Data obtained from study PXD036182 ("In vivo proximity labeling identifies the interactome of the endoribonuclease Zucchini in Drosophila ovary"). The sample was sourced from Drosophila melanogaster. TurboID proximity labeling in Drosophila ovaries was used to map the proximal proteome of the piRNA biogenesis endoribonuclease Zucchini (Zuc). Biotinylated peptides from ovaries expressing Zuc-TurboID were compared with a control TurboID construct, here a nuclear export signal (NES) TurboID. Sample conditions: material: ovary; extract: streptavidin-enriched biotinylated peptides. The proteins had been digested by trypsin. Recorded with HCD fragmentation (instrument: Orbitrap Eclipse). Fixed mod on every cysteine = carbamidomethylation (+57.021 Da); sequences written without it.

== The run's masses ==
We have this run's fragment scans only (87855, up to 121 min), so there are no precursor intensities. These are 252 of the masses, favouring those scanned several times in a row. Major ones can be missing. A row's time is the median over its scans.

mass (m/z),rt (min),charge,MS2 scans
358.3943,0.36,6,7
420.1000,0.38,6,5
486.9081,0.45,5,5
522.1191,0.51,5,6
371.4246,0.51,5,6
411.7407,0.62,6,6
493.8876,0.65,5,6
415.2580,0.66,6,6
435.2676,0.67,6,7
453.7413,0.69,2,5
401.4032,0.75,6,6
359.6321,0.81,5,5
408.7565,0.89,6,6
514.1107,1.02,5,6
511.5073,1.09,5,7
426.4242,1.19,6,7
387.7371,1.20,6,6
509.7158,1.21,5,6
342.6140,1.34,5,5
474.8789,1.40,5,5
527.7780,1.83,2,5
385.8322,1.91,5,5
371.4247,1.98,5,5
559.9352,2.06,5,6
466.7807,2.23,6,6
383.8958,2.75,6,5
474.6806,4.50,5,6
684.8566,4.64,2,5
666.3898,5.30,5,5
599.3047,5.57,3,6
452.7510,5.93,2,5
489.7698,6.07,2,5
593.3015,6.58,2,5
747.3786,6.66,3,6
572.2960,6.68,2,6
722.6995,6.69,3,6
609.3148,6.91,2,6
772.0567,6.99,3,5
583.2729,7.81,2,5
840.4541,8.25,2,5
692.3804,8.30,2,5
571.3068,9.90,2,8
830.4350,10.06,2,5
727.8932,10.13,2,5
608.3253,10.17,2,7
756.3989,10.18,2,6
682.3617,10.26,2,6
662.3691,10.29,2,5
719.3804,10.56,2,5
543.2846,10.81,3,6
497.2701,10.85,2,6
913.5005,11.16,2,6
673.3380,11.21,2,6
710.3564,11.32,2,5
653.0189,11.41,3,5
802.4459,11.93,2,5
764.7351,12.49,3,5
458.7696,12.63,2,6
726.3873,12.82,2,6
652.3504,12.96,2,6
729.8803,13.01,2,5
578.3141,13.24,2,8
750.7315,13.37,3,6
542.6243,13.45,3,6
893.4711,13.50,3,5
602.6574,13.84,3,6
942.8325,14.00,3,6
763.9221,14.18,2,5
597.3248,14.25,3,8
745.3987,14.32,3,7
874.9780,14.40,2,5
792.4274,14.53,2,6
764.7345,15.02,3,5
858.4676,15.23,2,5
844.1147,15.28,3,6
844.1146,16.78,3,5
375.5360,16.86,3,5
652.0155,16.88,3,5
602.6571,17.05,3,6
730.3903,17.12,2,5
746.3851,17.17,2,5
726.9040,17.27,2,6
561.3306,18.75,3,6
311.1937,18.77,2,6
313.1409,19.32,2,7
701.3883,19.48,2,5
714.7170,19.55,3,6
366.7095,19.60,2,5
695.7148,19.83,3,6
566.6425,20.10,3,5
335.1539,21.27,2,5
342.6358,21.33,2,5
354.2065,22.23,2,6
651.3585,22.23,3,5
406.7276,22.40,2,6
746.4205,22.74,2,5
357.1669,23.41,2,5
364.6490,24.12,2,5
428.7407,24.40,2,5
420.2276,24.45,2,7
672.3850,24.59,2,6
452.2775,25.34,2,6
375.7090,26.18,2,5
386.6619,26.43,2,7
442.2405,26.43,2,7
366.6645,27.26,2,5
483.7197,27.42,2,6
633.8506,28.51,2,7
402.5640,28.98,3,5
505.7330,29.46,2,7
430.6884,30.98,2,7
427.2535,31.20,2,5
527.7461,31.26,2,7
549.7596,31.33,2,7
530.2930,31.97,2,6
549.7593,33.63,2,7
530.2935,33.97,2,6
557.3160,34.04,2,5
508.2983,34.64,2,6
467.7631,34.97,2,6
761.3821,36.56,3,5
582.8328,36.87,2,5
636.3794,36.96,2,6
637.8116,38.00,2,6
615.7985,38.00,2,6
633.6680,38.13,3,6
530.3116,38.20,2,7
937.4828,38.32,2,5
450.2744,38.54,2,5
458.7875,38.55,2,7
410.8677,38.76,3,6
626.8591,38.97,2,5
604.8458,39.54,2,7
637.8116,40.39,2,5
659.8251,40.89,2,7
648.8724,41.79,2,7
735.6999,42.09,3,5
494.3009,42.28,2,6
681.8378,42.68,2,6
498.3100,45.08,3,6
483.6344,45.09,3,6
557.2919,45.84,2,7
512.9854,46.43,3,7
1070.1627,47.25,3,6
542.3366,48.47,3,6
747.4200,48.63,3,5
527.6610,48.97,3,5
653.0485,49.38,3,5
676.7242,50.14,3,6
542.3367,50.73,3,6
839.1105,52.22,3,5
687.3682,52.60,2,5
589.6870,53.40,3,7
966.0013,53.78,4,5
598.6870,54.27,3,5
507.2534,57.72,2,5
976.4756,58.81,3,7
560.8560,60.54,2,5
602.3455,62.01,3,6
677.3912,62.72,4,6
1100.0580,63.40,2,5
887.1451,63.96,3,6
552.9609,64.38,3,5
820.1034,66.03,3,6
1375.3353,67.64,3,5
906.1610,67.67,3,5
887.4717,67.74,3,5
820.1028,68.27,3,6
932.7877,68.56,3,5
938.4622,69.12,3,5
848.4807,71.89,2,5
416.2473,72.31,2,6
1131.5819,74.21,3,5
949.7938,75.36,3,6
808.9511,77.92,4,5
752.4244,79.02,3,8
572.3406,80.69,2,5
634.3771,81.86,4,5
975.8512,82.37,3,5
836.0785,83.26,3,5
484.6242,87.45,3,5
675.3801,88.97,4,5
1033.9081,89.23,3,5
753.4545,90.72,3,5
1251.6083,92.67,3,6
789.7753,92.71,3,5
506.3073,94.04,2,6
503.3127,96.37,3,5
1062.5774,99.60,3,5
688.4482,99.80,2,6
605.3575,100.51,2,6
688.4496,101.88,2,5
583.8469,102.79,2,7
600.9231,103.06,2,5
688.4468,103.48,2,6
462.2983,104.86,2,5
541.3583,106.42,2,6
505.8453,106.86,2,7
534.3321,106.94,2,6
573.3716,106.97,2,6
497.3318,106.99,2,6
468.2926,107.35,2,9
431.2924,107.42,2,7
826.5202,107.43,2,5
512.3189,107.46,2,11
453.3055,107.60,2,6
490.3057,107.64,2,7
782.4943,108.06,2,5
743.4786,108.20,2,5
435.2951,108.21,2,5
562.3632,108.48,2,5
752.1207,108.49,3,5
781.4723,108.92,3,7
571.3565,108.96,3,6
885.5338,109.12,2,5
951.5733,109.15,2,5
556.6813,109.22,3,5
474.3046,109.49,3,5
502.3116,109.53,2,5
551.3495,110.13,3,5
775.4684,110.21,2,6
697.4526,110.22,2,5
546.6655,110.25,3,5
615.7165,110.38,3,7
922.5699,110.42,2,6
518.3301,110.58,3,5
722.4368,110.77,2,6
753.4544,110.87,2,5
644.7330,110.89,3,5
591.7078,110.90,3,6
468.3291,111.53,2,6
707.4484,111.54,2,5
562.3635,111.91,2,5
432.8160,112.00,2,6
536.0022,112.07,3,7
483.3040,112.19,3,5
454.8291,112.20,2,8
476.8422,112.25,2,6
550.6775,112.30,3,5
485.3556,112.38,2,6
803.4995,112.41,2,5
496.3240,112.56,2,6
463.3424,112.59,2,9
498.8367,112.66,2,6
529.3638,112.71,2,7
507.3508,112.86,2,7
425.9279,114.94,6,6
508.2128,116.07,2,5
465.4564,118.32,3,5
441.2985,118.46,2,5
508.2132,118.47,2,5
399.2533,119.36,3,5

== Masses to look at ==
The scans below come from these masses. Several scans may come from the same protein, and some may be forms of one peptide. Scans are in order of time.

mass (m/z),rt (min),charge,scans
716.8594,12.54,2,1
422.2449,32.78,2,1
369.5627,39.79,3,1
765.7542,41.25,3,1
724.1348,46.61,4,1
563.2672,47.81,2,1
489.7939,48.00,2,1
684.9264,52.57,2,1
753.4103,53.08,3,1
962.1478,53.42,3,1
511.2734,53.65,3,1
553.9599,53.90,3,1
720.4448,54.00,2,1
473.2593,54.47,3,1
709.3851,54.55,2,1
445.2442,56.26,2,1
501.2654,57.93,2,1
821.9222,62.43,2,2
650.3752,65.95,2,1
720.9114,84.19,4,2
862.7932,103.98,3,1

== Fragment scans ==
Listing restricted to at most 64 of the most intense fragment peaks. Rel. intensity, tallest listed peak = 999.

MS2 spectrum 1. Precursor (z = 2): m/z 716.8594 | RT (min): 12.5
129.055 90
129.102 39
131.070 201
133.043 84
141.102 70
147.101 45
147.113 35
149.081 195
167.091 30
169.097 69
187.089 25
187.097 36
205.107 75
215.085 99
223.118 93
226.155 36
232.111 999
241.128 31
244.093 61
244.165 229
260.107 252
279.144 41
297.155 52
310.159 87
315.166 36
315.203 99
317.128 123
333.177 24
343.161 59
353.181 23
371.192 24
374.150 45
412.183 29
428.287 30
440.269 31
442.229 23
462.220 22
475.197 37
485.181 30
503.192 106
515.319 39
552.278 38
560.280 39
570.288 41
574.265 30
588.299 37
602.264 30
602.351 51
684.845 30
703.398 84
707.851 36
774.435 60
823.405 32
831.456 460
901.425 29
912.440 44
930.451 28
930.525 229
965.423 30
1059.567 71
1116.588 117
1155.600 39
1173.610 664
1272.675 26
Leading candidate: CVGGEVGATSSLAPK
Probability: 99%
Fragment ions: 147.113 y1, 244.165 y2, 315.203 y3, 428.287 y4, 515.319 y5, 602.351 y6, 703.398 y7, 774.435 y8, 831.456 y9, 930.525 y10, 1059.567 y11, 1116.588 y12, 1173.610 y13, 1272.675 y14, 260.107 b2, 317.128 b3, 374.150 b4, 503.192 b5, 602.264 b6, 129.102 y1-H2O, 226.155 y2-H2O, 1155.600 y13-H2O, 485.181 b5-H2O, 133.043 a1, 232.111 a2, 475.197 a5, 574.265 a6, 707.851 prec-H2O++, 141.102 int AP-CO, 169.097 int AP, 244.093 int GGE, 343.161 int VGGE

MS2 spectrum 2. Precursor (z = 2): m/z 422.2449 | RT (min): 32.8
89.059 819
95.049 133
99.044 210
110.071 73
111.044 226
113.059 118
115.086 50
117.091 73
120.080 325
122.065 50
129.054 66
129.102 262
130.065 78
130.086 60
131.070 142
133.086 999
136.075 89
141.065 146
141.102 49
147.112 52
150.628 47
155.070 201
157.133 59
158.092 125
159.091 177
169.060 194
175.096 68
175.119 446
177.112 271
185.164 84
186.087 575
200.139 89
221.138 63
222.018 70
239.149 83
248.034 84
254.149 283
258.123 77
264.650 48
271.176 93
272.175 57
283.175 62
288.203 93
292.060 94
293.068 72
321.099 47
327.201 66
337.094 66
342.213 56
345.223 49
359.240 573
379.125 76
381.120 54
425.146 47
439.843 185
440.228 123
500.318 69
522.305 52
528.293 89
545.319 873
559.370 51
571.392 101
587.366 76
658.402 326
Leading candidate: ANIWALR
Probability: 90%
Fragment ions: 175.119 y1, 288.203 y2, 359.240 y3, 545.319 y4, 658.402 y5, 186.087 b2, 342.213 y3-NH3, 528.293 y4-NH3, 264.650 y4-NH3++, 169.060 b2-NH3, 158.092 a2, 271.176 a3, 159.091 imm(W)

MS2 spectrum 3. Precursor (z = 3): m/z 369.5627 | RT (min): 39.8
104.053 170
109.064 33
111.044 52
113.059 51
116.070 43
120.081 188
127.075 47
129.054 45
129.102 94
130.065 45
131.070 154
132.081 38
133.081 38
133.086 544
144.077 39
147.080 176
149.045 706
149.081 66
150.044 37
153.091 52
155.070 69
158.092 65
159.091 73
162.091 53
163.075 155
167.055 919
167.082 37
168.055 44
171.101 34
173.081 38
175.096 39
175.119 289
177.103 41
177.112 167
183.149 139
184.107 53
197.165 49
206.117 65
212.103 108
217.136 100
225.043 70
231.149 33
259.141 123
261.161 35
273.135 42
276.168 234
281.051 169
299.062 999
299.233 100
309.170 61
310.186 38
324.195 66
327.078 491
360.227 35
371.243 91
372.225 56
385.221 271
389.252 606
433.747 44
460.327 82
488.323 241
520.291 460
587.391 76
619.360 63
Leading candidate: KFIVVMLTR
Probability: 99%
Fragment ions: 175.119 y1, 520.291 y4, 619.360 y5, 310.186 y5++, 276.168 b2, 389.252 b3, 488.323 b4, 587.391 b5, 158.092 y1-NH3, 259.141 b2-NH3, 371.243 b3-H2O, 372.225 b3-NH3, 460.327 a4, 360.227 int FIV, 104.053 imm(M), 120.081 imm(F)

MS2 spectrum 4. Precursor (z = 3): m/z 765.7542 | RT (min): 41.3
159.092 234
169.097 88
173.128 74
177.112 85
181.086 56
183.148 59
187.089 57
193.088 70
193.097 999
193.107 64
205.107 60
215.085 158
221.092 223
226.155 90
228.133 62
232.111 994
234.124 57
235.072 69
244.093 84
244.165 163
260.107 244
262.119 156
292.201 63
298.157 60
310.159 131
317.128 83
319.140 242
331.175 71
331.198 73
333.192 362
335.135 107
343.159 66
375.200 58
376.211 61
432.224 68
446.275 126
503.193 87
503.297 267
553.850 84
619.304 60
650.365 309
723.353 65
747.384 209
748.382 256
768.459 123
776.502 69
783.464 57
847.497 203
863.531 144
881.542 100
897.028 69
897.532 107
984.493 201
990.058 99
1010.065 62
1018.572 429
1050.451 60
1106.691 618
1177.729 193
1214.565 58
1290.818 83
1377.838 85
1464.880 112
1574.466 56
Against scan 1, this peptide measures about 862.54 Da heavier. The peaks in common include that scan's b2, b3, b5 and y2. Shifted by that mass: that scan's y3 to 1177.729 (y12 here), y4 to 1290.818 (y13 here), y5 to 1377.838 (y14 here), y6 to 1464.880 (y15 here).
Leading candidate: CVGGEVGATSSLAPKIGPLGLSPK
Probability: 99%
Fragment ions: 244.165 y2, 331.198 y3, 768.459 y8, 881.542 y9, 1106.691 y11, 553.850 y11++, 1177.729 y12, 1290.818 y13, 1377.838 y14, 1464.880 y15, 783.464 y16++, 847.497 y18++, 897.028 y19++, 990.058 y21++, 1018.572 y22++, 260.107 b2, 317.128 b3, 503.193 b5, 226.155 y2-H2O, 863.531 y9-H2O, 1010.065 y22-NH3++, 232.111 a2, 169.097 int AP, 228.133 int VGA, 244.093 int GGE, 343.159 int VGGE, 897.532 y19++ isotope

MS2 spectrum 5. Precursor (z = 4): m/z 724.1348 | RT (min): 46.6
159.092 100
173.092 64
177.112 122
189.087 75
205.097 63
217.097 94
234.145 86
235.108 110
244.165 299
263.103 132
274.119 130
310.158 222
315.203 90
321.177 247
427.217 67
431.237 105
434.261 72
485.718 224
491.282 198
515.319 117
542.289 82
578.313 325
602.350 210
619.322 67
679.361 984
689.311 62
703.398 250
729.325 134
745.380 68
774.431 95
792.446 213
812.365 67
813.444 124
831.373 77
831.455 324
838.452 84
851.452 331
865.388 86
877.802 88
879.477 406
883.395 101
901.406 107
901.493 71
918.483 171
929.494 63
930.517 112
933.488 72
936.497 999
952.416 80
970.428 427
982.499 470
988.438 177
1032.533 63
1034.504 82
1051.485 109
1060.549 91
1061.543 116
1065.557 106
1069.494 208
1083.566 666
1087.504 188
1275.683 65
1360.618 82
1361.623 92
Relative to scan 1, this peptide measures about 1460.81 Da heavier. Shared peaks include that scan's y2, y3, y5, y6, y7, y8, y9 and y10.
Leading candidate: FDPTEVKLVYLRCVGGEVGATSSLAPK
Probability: 90%
Fragment ions: 244.165 y2, 315.203 y3, 515.319 y5, 602.350 y6, 703.398 y7, 774.431 y8, 831.455 y9, 930.517 y10, 851.452 y17++, 877.802 y25+++, 263.103 b2, 689.311 b6, 982.499 b17++, 1060.549 b19++, 813.444 y9-H2O, 235.108 a2, 427.217 int PTEV

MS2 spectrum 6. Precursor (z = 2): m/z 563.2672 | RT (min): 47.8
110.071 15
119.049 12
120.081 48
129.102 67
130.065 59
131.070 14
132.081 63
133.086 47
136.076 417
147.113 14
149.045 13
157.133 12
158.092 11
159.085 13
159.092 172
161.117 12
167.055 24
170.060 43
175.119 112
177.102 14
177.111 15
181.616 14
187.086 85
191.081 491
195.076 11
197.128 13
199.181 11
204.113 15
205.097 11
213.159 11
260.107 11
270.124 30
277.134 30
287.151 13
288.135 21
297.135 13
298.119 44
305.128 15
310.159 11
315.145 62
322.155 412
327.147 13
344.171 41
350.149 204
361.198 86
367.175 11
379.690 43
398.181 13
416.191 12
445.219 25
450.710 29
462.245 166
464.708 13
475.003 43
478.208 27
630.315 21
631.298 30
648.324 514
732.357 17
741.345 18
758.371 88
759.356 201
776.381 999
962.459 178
Leading candidate: YWQWTWR
Probability: 99%
Fragment ions: 175.119 y1, 361.198 y2, 462.245 y3, 648.324 y4, 776.381 y5, 962.459 y6, 350.149 b2, 478.208 b3, 158.092 y1-NH3, 344.171 y2-NH3, 445.219 y3-NH3, 630.315 y4-H2O, 631.298 y4-NH3, 758.371 y5-H2O, 759.356 y5-NH3, 379.690 y5-H2O++, 322.155 a2, 270.124 int WT-H2O, 287.151 int WQ-CO, 288.135 int WT, 315.145 int WQ, 398.181 int QWT-H2O, 416.191 int QWT, 136.076 imm(Y), 159.092 imm(W)

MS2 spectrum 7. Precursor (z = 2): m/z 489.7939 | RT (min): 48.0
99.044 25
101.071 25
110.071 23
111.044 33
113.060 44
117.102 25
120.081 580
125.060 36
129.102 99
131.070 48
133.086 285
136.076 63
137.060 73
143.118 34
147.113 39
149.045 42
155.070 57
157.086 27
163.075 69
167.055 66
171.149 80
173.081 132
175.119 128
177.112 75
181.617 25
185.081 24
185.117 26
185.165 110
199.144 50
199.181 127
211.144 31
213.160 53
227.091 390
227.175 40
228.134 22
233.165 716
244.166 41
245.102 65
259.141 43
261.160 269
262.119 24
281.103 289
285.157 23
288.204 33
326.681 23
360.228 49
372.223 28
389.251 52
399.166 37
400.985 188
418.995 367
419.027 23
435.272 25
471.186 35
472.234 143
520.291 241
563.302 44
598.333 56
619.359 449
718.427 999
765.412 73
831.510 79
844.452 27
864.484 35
Relative to scan 3, the neutral mass is about 128.09 Da lighter. Shared peaks include that scan's y1, y4 and y5. Moved by the same mass: that scan's b3 to 261.160 (b2 here), b4 to 360.228 (b3 here).
Leading candidate: FIVVMLTR
Probability: 99%
Fragment ions: 175.119 y1, 389.251 y3, 520.291 y4, 619.359 y5, 718.427 y6, 831.510 y7, 261.160 b2, 360.228 b3, 259.141 y2-NH3, 372.223 y3-NH3, 233.165 a2, 171.149 int VV-CO, 185.165 int IV-CO, 199.144 int VV, 213.160 int IV, 120.081 imm(F)

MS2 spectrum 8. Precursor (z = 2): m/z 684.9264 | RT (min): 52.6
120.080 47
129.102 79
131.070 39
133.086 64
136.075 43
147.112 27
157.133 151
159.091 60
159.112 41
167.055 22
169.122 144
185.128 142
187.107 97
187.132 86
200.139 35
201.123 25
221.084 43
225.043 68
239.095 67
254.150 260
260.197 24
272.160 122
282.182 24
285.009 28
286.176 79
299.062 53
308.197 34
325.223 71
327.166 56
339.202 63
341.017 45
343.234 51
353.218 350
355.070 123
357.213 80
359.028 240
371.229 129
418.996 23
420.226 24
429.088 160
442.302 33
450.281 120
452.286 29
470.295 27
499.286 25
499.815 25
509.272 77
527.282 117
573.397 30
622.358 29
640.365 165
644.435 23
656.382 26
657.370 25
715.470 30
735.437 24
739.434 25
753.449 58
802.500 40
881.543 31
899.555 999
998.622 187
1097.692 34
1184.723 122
Leading candidate: AISVVPSAASLIIK
Probability: 99%
Fragment ions: 147.112 y1, 260.197 y2, 573.397 y5, 644.435 y6, 715.470 y7, 802.500 y8, 899.555 y9, 450.281 y9++, 998.622 y10, 499.815 y10++, 1097.692 y11, 1184.723 y12, 185.128 b2, 272.160 b3, 371.229 b4, 470.295 b5, 129.102 y1-H2O, 881.543 y9-H2O, 254.150 b3-H2O, 353.218 b4-H2O, 452.286 b5-H2O, 157.133 a2, 343.234 a4, 442.302 a5, 159.112 int SV-CO, 187.107 int SV, 201.123 int IS, 286.176 int SVV, 327.166 int PSAA, 527.282 int PSAASL

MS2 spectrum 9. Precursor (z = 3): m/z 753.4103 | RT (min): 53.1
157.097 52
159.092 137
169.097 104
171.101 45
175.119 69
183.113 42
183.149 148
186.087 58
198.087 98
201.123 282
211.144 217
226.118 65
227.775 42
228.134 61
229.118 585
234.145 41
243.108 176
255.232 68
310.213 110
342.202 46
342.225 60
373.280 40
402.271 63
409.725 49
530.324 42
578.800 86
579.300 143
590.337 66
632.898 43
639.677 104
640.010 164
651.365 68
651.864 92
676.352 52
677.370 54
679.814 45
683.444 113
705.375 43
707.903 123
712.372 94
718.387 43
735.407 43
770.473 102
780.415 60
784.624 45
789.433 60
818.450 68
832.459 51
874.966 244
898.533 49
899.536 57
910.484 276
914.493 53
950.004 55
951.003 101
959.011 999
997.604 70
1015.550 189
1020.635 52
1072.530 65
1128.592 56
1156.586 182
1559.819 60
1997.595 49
Leading candidate: VELPAGNYILVGVDIDTTGRR
Probability: 99%
Fragment ions: 175.119 y1, 590.337 y5, 818.450 y7, 409.725 y7++, 651.365 y12++, 707.903 y13++, 789.433 y14++, 874.966 y16++, 910.484 y17++, 959.011 y18++, 639.677 y18+++, 1015.550 y19++, 677.370 y19+++, 229.118 b2, 342.202 b3, 1072.530 y10-NH3, 950.004 y18-H2O++, 201.123 a2, 157.097 int VG, 169.097 int PA, 183.149 int LP-CO, 211.144 int LP, 226.118 int PAG, 243.108 int AGN, 640.010 y18+++ isotope, 651.864 y12++ isotope

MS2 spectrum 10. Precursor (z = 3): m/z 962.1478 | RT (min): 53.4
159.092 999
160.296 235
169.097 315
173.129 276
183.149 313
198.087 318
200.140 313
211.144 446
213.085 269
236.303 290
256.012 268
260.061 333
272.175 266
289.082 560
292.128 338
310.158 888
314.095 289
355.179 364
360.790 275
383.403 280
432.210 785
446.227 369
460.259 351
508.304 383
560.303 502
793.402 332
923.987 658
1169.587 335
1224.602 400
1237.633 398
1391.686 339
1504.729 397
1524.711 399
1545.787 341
Leading candidate: not identified

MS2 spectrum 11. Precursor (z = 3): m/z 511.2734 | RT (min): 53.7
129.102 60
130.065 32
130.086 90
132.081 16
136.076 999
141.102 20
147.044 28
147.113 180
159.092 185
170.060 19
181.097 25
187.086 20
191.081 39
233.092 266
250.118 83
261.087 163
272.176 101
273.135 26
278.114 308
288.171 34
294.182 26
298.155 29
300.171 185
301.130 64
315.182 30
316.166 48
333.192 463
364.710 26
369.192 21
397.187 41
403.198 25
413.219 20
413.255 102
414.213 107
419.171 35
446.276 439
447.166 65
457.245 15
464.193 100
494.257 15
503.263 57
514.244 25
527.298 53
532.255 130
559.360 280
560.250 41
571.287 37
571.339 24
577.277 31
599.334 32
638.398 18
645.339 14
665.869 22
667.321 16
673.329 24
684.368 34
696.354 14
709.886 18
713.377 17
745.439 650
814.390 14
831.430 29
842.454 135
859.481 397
Leading candidate: NSFRPVFLNYFK
Probability: 95%
Fragment ions: 147.113 y1, 294.182 y2, 457.245 y3, 571.287 y4, 684.368 y5, 665.869 y10++, 129.102 y1-H2O, 130.086 y1-NH3, 136.076 imm(Y)

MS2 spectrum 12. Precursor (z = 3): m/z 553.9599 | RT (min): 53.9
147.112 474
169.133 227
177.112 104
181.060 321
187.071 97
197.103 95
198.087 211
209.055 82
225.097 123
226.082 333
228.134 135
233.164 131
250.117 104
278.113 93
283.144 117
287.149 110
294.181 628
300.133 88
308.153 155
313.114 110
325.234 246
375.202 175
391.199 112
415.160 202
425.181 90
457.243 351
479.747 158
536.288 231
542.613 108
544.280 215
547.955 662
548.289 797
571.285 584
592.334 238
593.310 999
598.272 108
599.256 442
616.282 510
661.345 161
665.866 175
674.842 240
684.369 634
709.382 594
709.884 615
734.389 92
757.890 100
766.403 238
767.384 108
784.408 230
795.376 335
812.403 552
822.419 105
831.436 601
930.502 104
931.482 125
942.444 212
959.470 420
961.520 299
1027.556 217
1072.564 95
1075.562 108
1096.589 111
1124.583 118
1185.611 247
Relative to scan 11, the neutral mass is about 128.06 Da heavier. Recurring here: scan 11's y1, y2, y3, y4, y5 and y10++.
Leading candidate: QNSFRPVFLNYFK
Probability: 99%
Fragment ions: 147.112 y1, 294.181 y2, 457.243 y3, 571.285 y4, 684.369 y5, 831.436 y6, 930.502 y7, 1027.556 y8, 592.334 y9++, 665.866 y10++, 709.382 y11++, 766.403 y12++, 757.890 y12-NH3++, 225.097 b2-H2O, 226.082 b2-NH3, 313.114 b3-NH3, 616.282 b5-NH3, 308.153 b5-H2O++, 812.403 b7-NH3, 959.470 b8-NH3, 479.747 b8-H2O++, 536.288 b9-H2O++, 1185.611 b10-H2O, 593.310 b10-H2O++, 674.842 b11-H2O++, 547.955 prec-H2O+++, 228.134 int LN, 250.117 int NY-CO, 278.113 int NY, 375.202 int FLN, 391.199 int LNY, 425.181 int NYF, 734.389 int PVFLNY, 548.289 prec-H2O+++ isotope, 709.884 y11++ isotope

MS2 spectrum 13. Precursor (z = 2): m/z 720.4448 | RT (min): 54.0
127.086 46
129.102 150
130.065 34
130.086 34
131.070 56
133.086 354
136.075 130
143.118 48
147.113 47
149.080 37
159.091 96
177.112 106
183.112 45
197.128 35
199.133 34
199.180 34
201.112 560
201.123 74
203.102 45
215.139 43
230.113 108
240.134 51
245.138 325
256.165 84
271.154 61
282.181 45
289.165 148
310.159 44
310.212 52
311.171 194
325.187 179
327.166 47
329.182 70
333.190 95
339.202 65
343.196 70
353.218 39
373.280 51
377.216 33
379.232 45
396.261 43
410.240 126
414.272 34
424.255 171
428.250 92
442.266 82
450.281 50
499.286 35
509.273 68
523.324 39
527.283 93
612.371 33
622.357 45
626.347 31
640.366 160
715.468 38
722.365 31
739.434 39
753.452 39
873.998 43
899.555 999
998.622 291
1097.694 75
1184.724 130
Compared with scan 8, the neutral mass is about 71.04 Da heavier. The peaks in common include scan 8's y1, y7, y9, y9++, y10, y11 and y12. Shifted by that mass: scan 8's b2 to 256.165 (b3 here), b3 to 343.196 (b4 here), b4 to 442.266 (b5 here).
Leading candidate: AAISVVPSAASLIIK
Probability: 99%
Fragment ions: 147.113 y1, 373.280 y3, 715.468 y7, 899.555 y9, 450.281 y9++, 998.622 y10, 1097.694 y11, 1184.724 y12, 256.165 b3, 343.196 b4, 442.266 b5, 129.102 y1-H2O, 130.086 y1-NH3, 325.187 b4-H2O, 424.255 b5-H2O, 523.324 b6-H2O, 414.272 a5, 230.113 int SAA, 327.166 int PSAA, 527.283 int PSAASL

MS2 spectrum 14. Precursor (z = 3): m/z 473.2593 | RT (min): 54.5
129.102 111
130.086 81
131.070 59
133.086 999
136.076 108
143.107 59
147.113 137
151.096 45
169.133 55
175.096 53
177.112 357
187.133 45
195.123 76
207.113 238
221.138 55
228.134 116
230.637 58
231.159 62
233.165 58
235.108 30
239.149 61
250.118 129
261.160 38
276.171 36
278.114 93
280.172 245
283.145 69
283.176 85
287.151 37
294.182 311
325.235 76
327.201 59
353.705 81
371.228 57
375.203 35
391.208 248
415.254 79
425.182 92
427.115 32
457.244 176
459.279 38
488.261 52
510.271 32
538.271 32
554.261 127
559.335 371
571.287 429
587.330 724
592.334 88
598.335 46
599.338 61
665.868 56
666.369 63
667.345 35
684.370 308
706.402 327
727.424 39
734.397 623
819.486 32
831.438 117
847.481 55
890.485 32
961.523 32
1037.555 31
Compared with scan 11, this peptide measures about 114.04 Da lighter. The peaks in common include that scan's y1, y2, y3, y4, y5 and y10++.
Leading candidate: SFRPVFLNYFK
Probability: 99%
Fragment ions: 147.113 y1, 294.182 y2, 457.244 y3, 571.287 y4, 684.370 y5, 831.438 y6, 592.334 y9++, 665.868 y10++, 235.108 b2, 391.208 b3, 488.261 b4, 587.330 b5, 734.397 b6, 847.481 b7, 961.523 b8, 129.102 y1-H2O, 130.086 y1-NH3, 276.171 y2-H2O, 554.261 y4-NH3, 667.345 y5-NH3, 207.113 a2, 559.335 a5, 706.402 a6, 819.486 a7, 228.134 int LN, 233.165 int FL-CO, 250.118 int NY-CO, 261.160 int FL, 278.114 int NY, 375.203 int FLN, 425.182 int NYF, 136.076 imm(Y), 666.369 y10++ isotope

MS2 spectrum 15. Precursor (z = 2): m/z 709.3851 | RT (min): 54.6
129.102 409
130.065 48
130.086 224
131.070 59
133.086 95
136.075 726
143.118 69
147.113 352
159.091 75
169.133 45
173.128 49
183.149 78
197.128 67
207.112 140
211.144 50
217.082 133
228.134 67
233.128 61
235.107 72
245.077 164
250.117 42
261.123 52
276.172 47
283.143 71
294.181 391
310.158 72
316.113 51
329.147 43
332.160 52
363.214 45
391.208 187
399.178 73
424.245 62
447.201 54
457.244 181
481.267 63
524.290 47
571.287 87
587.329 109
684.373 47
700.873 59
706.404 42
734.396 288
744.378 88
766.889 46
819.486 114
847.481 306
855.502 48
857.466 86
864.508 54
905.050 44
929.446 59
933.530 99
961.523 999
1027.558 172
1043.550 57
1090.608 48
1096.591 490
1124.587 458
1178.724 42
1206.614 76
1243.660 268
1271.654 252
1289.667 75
Same neutral mass as scan 14, in a different charge state and at about the same time. Shared peaks include scan 14's b6, b7, b8, y1, y2, y3, y4 and y5.
Leading candidate: SFRPVFLNYFK
Probability: 99%
Fragment ions: 147.113 y1, 294.181 y2, 457.244 y3, 571.287 y4, 684.373 y5, 1027.558 y8, 235.107 b2, 391.208 b3, 587.329 b5, 734.396 b6, 847.481 b7, 424.245 b7++, 961.523 b8, 481.267 b8++, 1124.587 b9, 1271.654 b10, 129.102 y1-H2O, 130.086 y1-NH3, 276.172 y2-H2O, 207.112 a2, 363.214 a3, 706.404 a6, 819.486 a7, 933.530 a8, 1096.591 a9, 1243.660 a10, 700.873 prec-NH3++, 169.133 int PV-CO, 197.128 int PV, 228.134 int LN, 136.075 imm(Y)

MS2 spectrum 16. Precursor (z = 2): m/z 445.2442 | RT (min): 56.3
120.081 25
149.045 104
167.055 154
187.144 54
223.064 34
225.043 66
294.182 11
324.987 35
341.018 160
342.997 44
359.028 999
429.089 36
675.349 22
Leading candidate: TIFSFFK
Probability: 90%
Fragment ions: 294.182 y2, 675.349 y5, 187.144 a2, 120.081 imm(F)

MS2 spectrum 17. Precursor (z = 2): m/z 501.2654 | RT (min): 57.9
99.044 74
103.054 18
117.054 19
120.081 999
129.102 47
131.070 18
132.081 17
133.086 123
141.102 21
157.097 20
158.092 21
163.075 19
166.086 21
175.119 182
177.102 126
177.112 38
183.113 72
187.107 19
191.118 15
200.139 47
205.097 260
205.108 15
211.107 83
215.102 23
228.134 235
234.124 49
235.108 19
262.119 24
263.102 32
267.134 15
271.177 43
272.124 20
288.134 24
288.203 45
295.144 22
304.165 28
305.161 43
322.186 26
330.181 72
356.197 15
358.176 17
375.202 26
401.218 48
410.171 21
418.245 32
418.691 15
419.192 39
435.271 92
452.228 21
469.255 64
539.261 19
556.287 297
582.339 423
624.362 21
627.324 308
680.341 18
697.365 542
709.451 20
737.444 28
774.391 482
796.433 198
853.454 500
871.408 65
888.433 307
Leading candidate: INFASFFR
Probability: 99%
Fragment ions: 175.119 y1, 322.186 y2, 469.255 y3, 556.287 y4, 627.324 y5, 774.391 y6, 888.433 y7, 228.134 b2, 375.202 b3, 680.341 b6, 158.092 y1-NH3, 305.161 y2-NH3, 452.228 y3-NH3, 539.261 y4-NH3, 871.408 y7-NH3, 211.107 b2-NH3, 358.176 b3-NH3, 200.139 a2, 234.124 int NF-CO, 235.108 int SF, 262.119 int NF, 295.144 int FF, 120.081 imm(F)
Apparently also in the isolation window: FGVDFFIR (2+, m/z 500.77): 205.097 b2, 288.203 y2, 304.165 b3, 419.192 b4, 435.271 y3, 582.339 y4, 697.365 y5, 796.433 y6, 853.454 y7

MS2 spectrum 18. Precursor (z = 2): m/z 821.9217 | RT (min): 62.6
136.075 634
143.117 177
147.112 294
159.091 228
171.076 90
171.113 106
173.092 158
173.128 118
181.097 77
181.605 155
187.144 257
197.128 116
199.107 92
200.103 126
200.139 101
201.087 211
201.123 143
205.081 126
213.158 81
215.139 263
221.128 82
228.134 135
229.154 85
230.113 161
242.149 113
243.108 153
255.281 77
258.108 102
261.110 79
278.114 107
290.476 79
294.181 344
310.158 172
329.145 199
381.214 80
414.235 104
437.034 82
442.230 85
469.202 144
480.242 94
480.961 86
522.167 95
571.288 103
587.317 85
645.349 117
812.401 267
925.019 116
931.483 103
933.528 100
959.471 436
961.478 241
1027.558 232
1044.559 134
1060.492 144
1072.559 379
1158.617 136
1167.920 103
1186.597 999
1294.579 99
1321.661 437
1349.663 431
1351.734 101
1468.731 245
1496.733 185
Relative to scan 12, the neutral mass is about 17.03 Da lighter. The peaks in common include scan 12's y1, y2, y4 and y8.
Leading candidate: [-17.0265]-QNSFRPVFLNYFK
Probability: 99%
Fragment ions: 147.112 y1, 294.181 y2, 571.288 y4, 1027.558 y8, 812.401 b7, 959.471 b8, 480.242 b8++, 1072.559 b9, 1186.597 b10, 1349.663 b11, 1496.733 b12, 931.483 a8, 1044.559 a9, 1321.661 a11, 1468.731 a12, 136.075 imm(Y)

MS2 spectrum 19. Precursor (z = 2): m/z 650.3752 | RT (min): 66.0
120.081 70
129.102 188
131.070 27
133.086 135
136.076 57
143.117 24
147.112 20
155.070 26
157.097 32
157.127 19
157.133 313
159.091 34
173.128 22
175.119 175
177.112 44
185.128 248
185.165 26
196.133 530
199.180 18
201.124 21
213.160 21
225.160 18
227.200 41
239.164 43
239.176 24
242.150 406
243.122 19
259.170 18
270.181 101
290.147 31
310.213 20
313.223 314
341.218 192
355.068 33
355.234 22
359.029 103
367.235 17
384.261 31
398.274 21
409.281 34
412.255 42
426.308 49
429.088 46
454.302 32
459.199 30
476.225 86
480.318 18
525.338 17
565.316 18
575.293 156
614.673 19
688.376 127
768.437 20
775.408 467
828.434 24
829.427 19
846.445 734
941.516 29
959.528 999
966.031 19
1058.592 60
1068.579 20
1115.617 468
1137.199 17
Leading candidate: ALGVLASLVWDR
Probability: 99%
Fragment ions: 175.119 y1, 290.147 y2, 476.225 y3, 575.293 y4, 688.376 y5, 775.408 y6, 846.445 y7, 959.528 y8, 1058.592 y9, 1115.617 y10, 185.128 b2, 242.150 b3, 341.218 b4, 454.302 b5, 525.338 b6, 459.199 y3-NH3, 828.434 y7-H2O, 941.516 y8-H2O, 157.133 a2, 313.223 a4, 426.308 a5, 129.102 int GV-CO, 157.097 int GV, 173.128 int SL-CO, 185.165 int VL-CO, 201.124 int SL, 213.160 int VL, 270.181 int LGV, 159.091 imm(W)

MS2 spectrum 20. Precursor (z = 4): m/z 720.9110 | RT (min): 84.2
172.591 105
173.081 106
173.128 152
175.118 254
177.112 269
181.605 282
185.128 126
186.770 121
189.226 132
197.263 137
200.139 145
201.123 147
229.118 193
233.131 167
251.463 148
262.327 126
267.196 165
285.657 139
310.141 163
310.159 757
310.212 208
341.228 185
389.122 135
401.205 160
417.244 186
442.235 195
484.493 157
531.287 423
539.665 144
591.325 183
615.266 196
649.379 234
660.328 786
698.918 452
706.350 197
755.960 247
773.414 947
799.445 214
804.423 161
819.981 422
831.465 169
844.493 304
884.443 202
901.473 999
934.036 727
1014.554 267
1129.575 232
Leading candidate: AIRPFAKLVVSDVLELDIQIENLER
Probability: 99%
Fragment ions: 175.118 y1, 417.244 y3, 531.287 y4, 660.328 y5, 773.414 y6, 901.473 y7, 1014.554 y8, 1129.575 y9, 185.128 b2, 341.228 b3, 649.379 b12++, 698.918 b13++, 819.981 b15++, 934.036 b17++, 884.443 y7-NH3, 442.235 y7-H2O++, 200.139 int AK, 201.123 int LD-CO, 229.118 int LD, 401.205 int VVSD

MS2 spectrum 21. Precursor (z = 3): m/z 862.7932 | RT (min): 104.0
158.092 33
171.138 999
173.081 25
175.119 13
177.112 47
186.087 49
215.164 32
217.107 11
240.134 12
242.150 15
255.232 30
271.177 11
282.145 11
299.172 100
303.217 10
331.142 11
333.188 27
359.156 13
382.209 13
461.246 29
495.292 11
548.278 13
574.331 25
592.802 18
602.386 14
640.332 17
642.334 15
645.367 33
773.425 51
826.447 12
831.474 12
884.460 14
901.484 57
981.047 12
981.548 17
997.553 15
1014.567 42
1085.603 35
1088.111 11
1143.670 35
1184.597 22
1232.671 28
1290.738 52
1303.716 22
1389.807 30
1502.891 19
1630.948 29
Leading candidate: ATGEPAICLSIAVAFALQQALQSAR
Probability: 99%
Fragment ions: 175.119 y1, 333.188 y3, 461.246 y4, 574.331 y5, 645.367 y6, 773.425 y7, 901.484 y8, 1014.567 y9, 1085.603 y10, 1232.671 y11, 1303.716 y12, 359.156 b4, 640.332 b7, 1184.597 b12, 158.092 y1-NH3, 884.460 y8-NH3, 242.150 int AVA
Apparently also in the isolation window: NAIITLCGIGALVFGTQAAIKDIVK (3+, m/z 862.83): 186.087 b2, 299.172 b3, 602.386 y5, 1143.670 y11, 1290.738 y12, 1389.807 y13, 1502.891 y14, 1630.948 y16

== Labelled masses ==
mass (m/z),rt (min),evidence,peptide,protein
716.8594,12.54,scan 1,CVGGEVGATSSLAPK,RpL12
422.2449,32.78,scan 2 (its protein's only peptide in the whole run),ANIWALR,Mtap (rests on one peptide)
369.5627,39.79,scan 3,KFIVVMLTR,Rad23
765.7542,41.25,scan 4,CVGGEVGATSSLAPKIGPLGLSPK,RpL12
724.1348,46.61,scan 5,FDPTEVKLVYLRCVGGEVGATSSLAPK,RpL12
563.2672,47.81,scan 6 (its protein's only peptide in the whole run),YWQWTWR,Transporter (A0A0B4K7V4) (rests on one peptide)
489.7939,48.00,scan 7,FIVVMLTR,Rad23
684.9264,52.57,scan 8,AISVVPSAASLIIK,RpL12
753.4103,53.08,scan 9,VELPAGNYILVGVDIDTTGRR,exu
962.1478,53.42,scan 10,unlabelled,-
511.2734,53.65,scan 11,NSFRPVFLNYFK,exu
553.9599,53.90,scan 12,QNSFRPVFLNYFK,exu
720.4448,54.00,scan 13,AAISVVPSAASLIIK,RpL12
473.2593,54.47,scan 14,SFRPVFLNYFK,exu
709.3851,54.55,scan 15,SFRPVFLNYFK,exu
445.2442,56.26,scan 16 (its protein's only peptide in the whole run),TIFSFFK,abs (rests on one peptide)
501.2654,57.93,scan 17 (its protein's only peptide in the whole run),INFASFFR,gzl (rests on one peptide)
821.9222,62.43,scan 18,[-17.0265]-QNSFRPVFLNYFK,exu
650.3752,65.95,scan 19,ALGVLASLVWDR,Cs1
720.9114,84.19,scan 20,AIRPFAKLVVSDVLELDIQIENLER,exu
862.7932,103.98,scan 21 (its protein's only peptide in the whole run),ATGEPAICLSIAVAFALQQALQSAR,AOX1 (rests on one peptide)

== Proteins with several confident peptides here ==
- Scans 1, 4, 5, 8 and 13: 5 peptides of Large ribosomal subunit protein uL11 (RpL12, Q4V5X9). These scans cover residues 147-182 and 211-225 of its 307 residues.
- Scans 3 and 7: 2 peptides of UV excision repair protein RAD23 (Rad23, Q9XZE0). These scans cover residues 67-75 of its 414 residues.
- Scans 9, 11, 12, 14, 15, 18 and 20: 5 peptides of Maternal protein exuperantia (exu, P28750). These scans cover residues 26-46 and 296-333 of its 532 residues.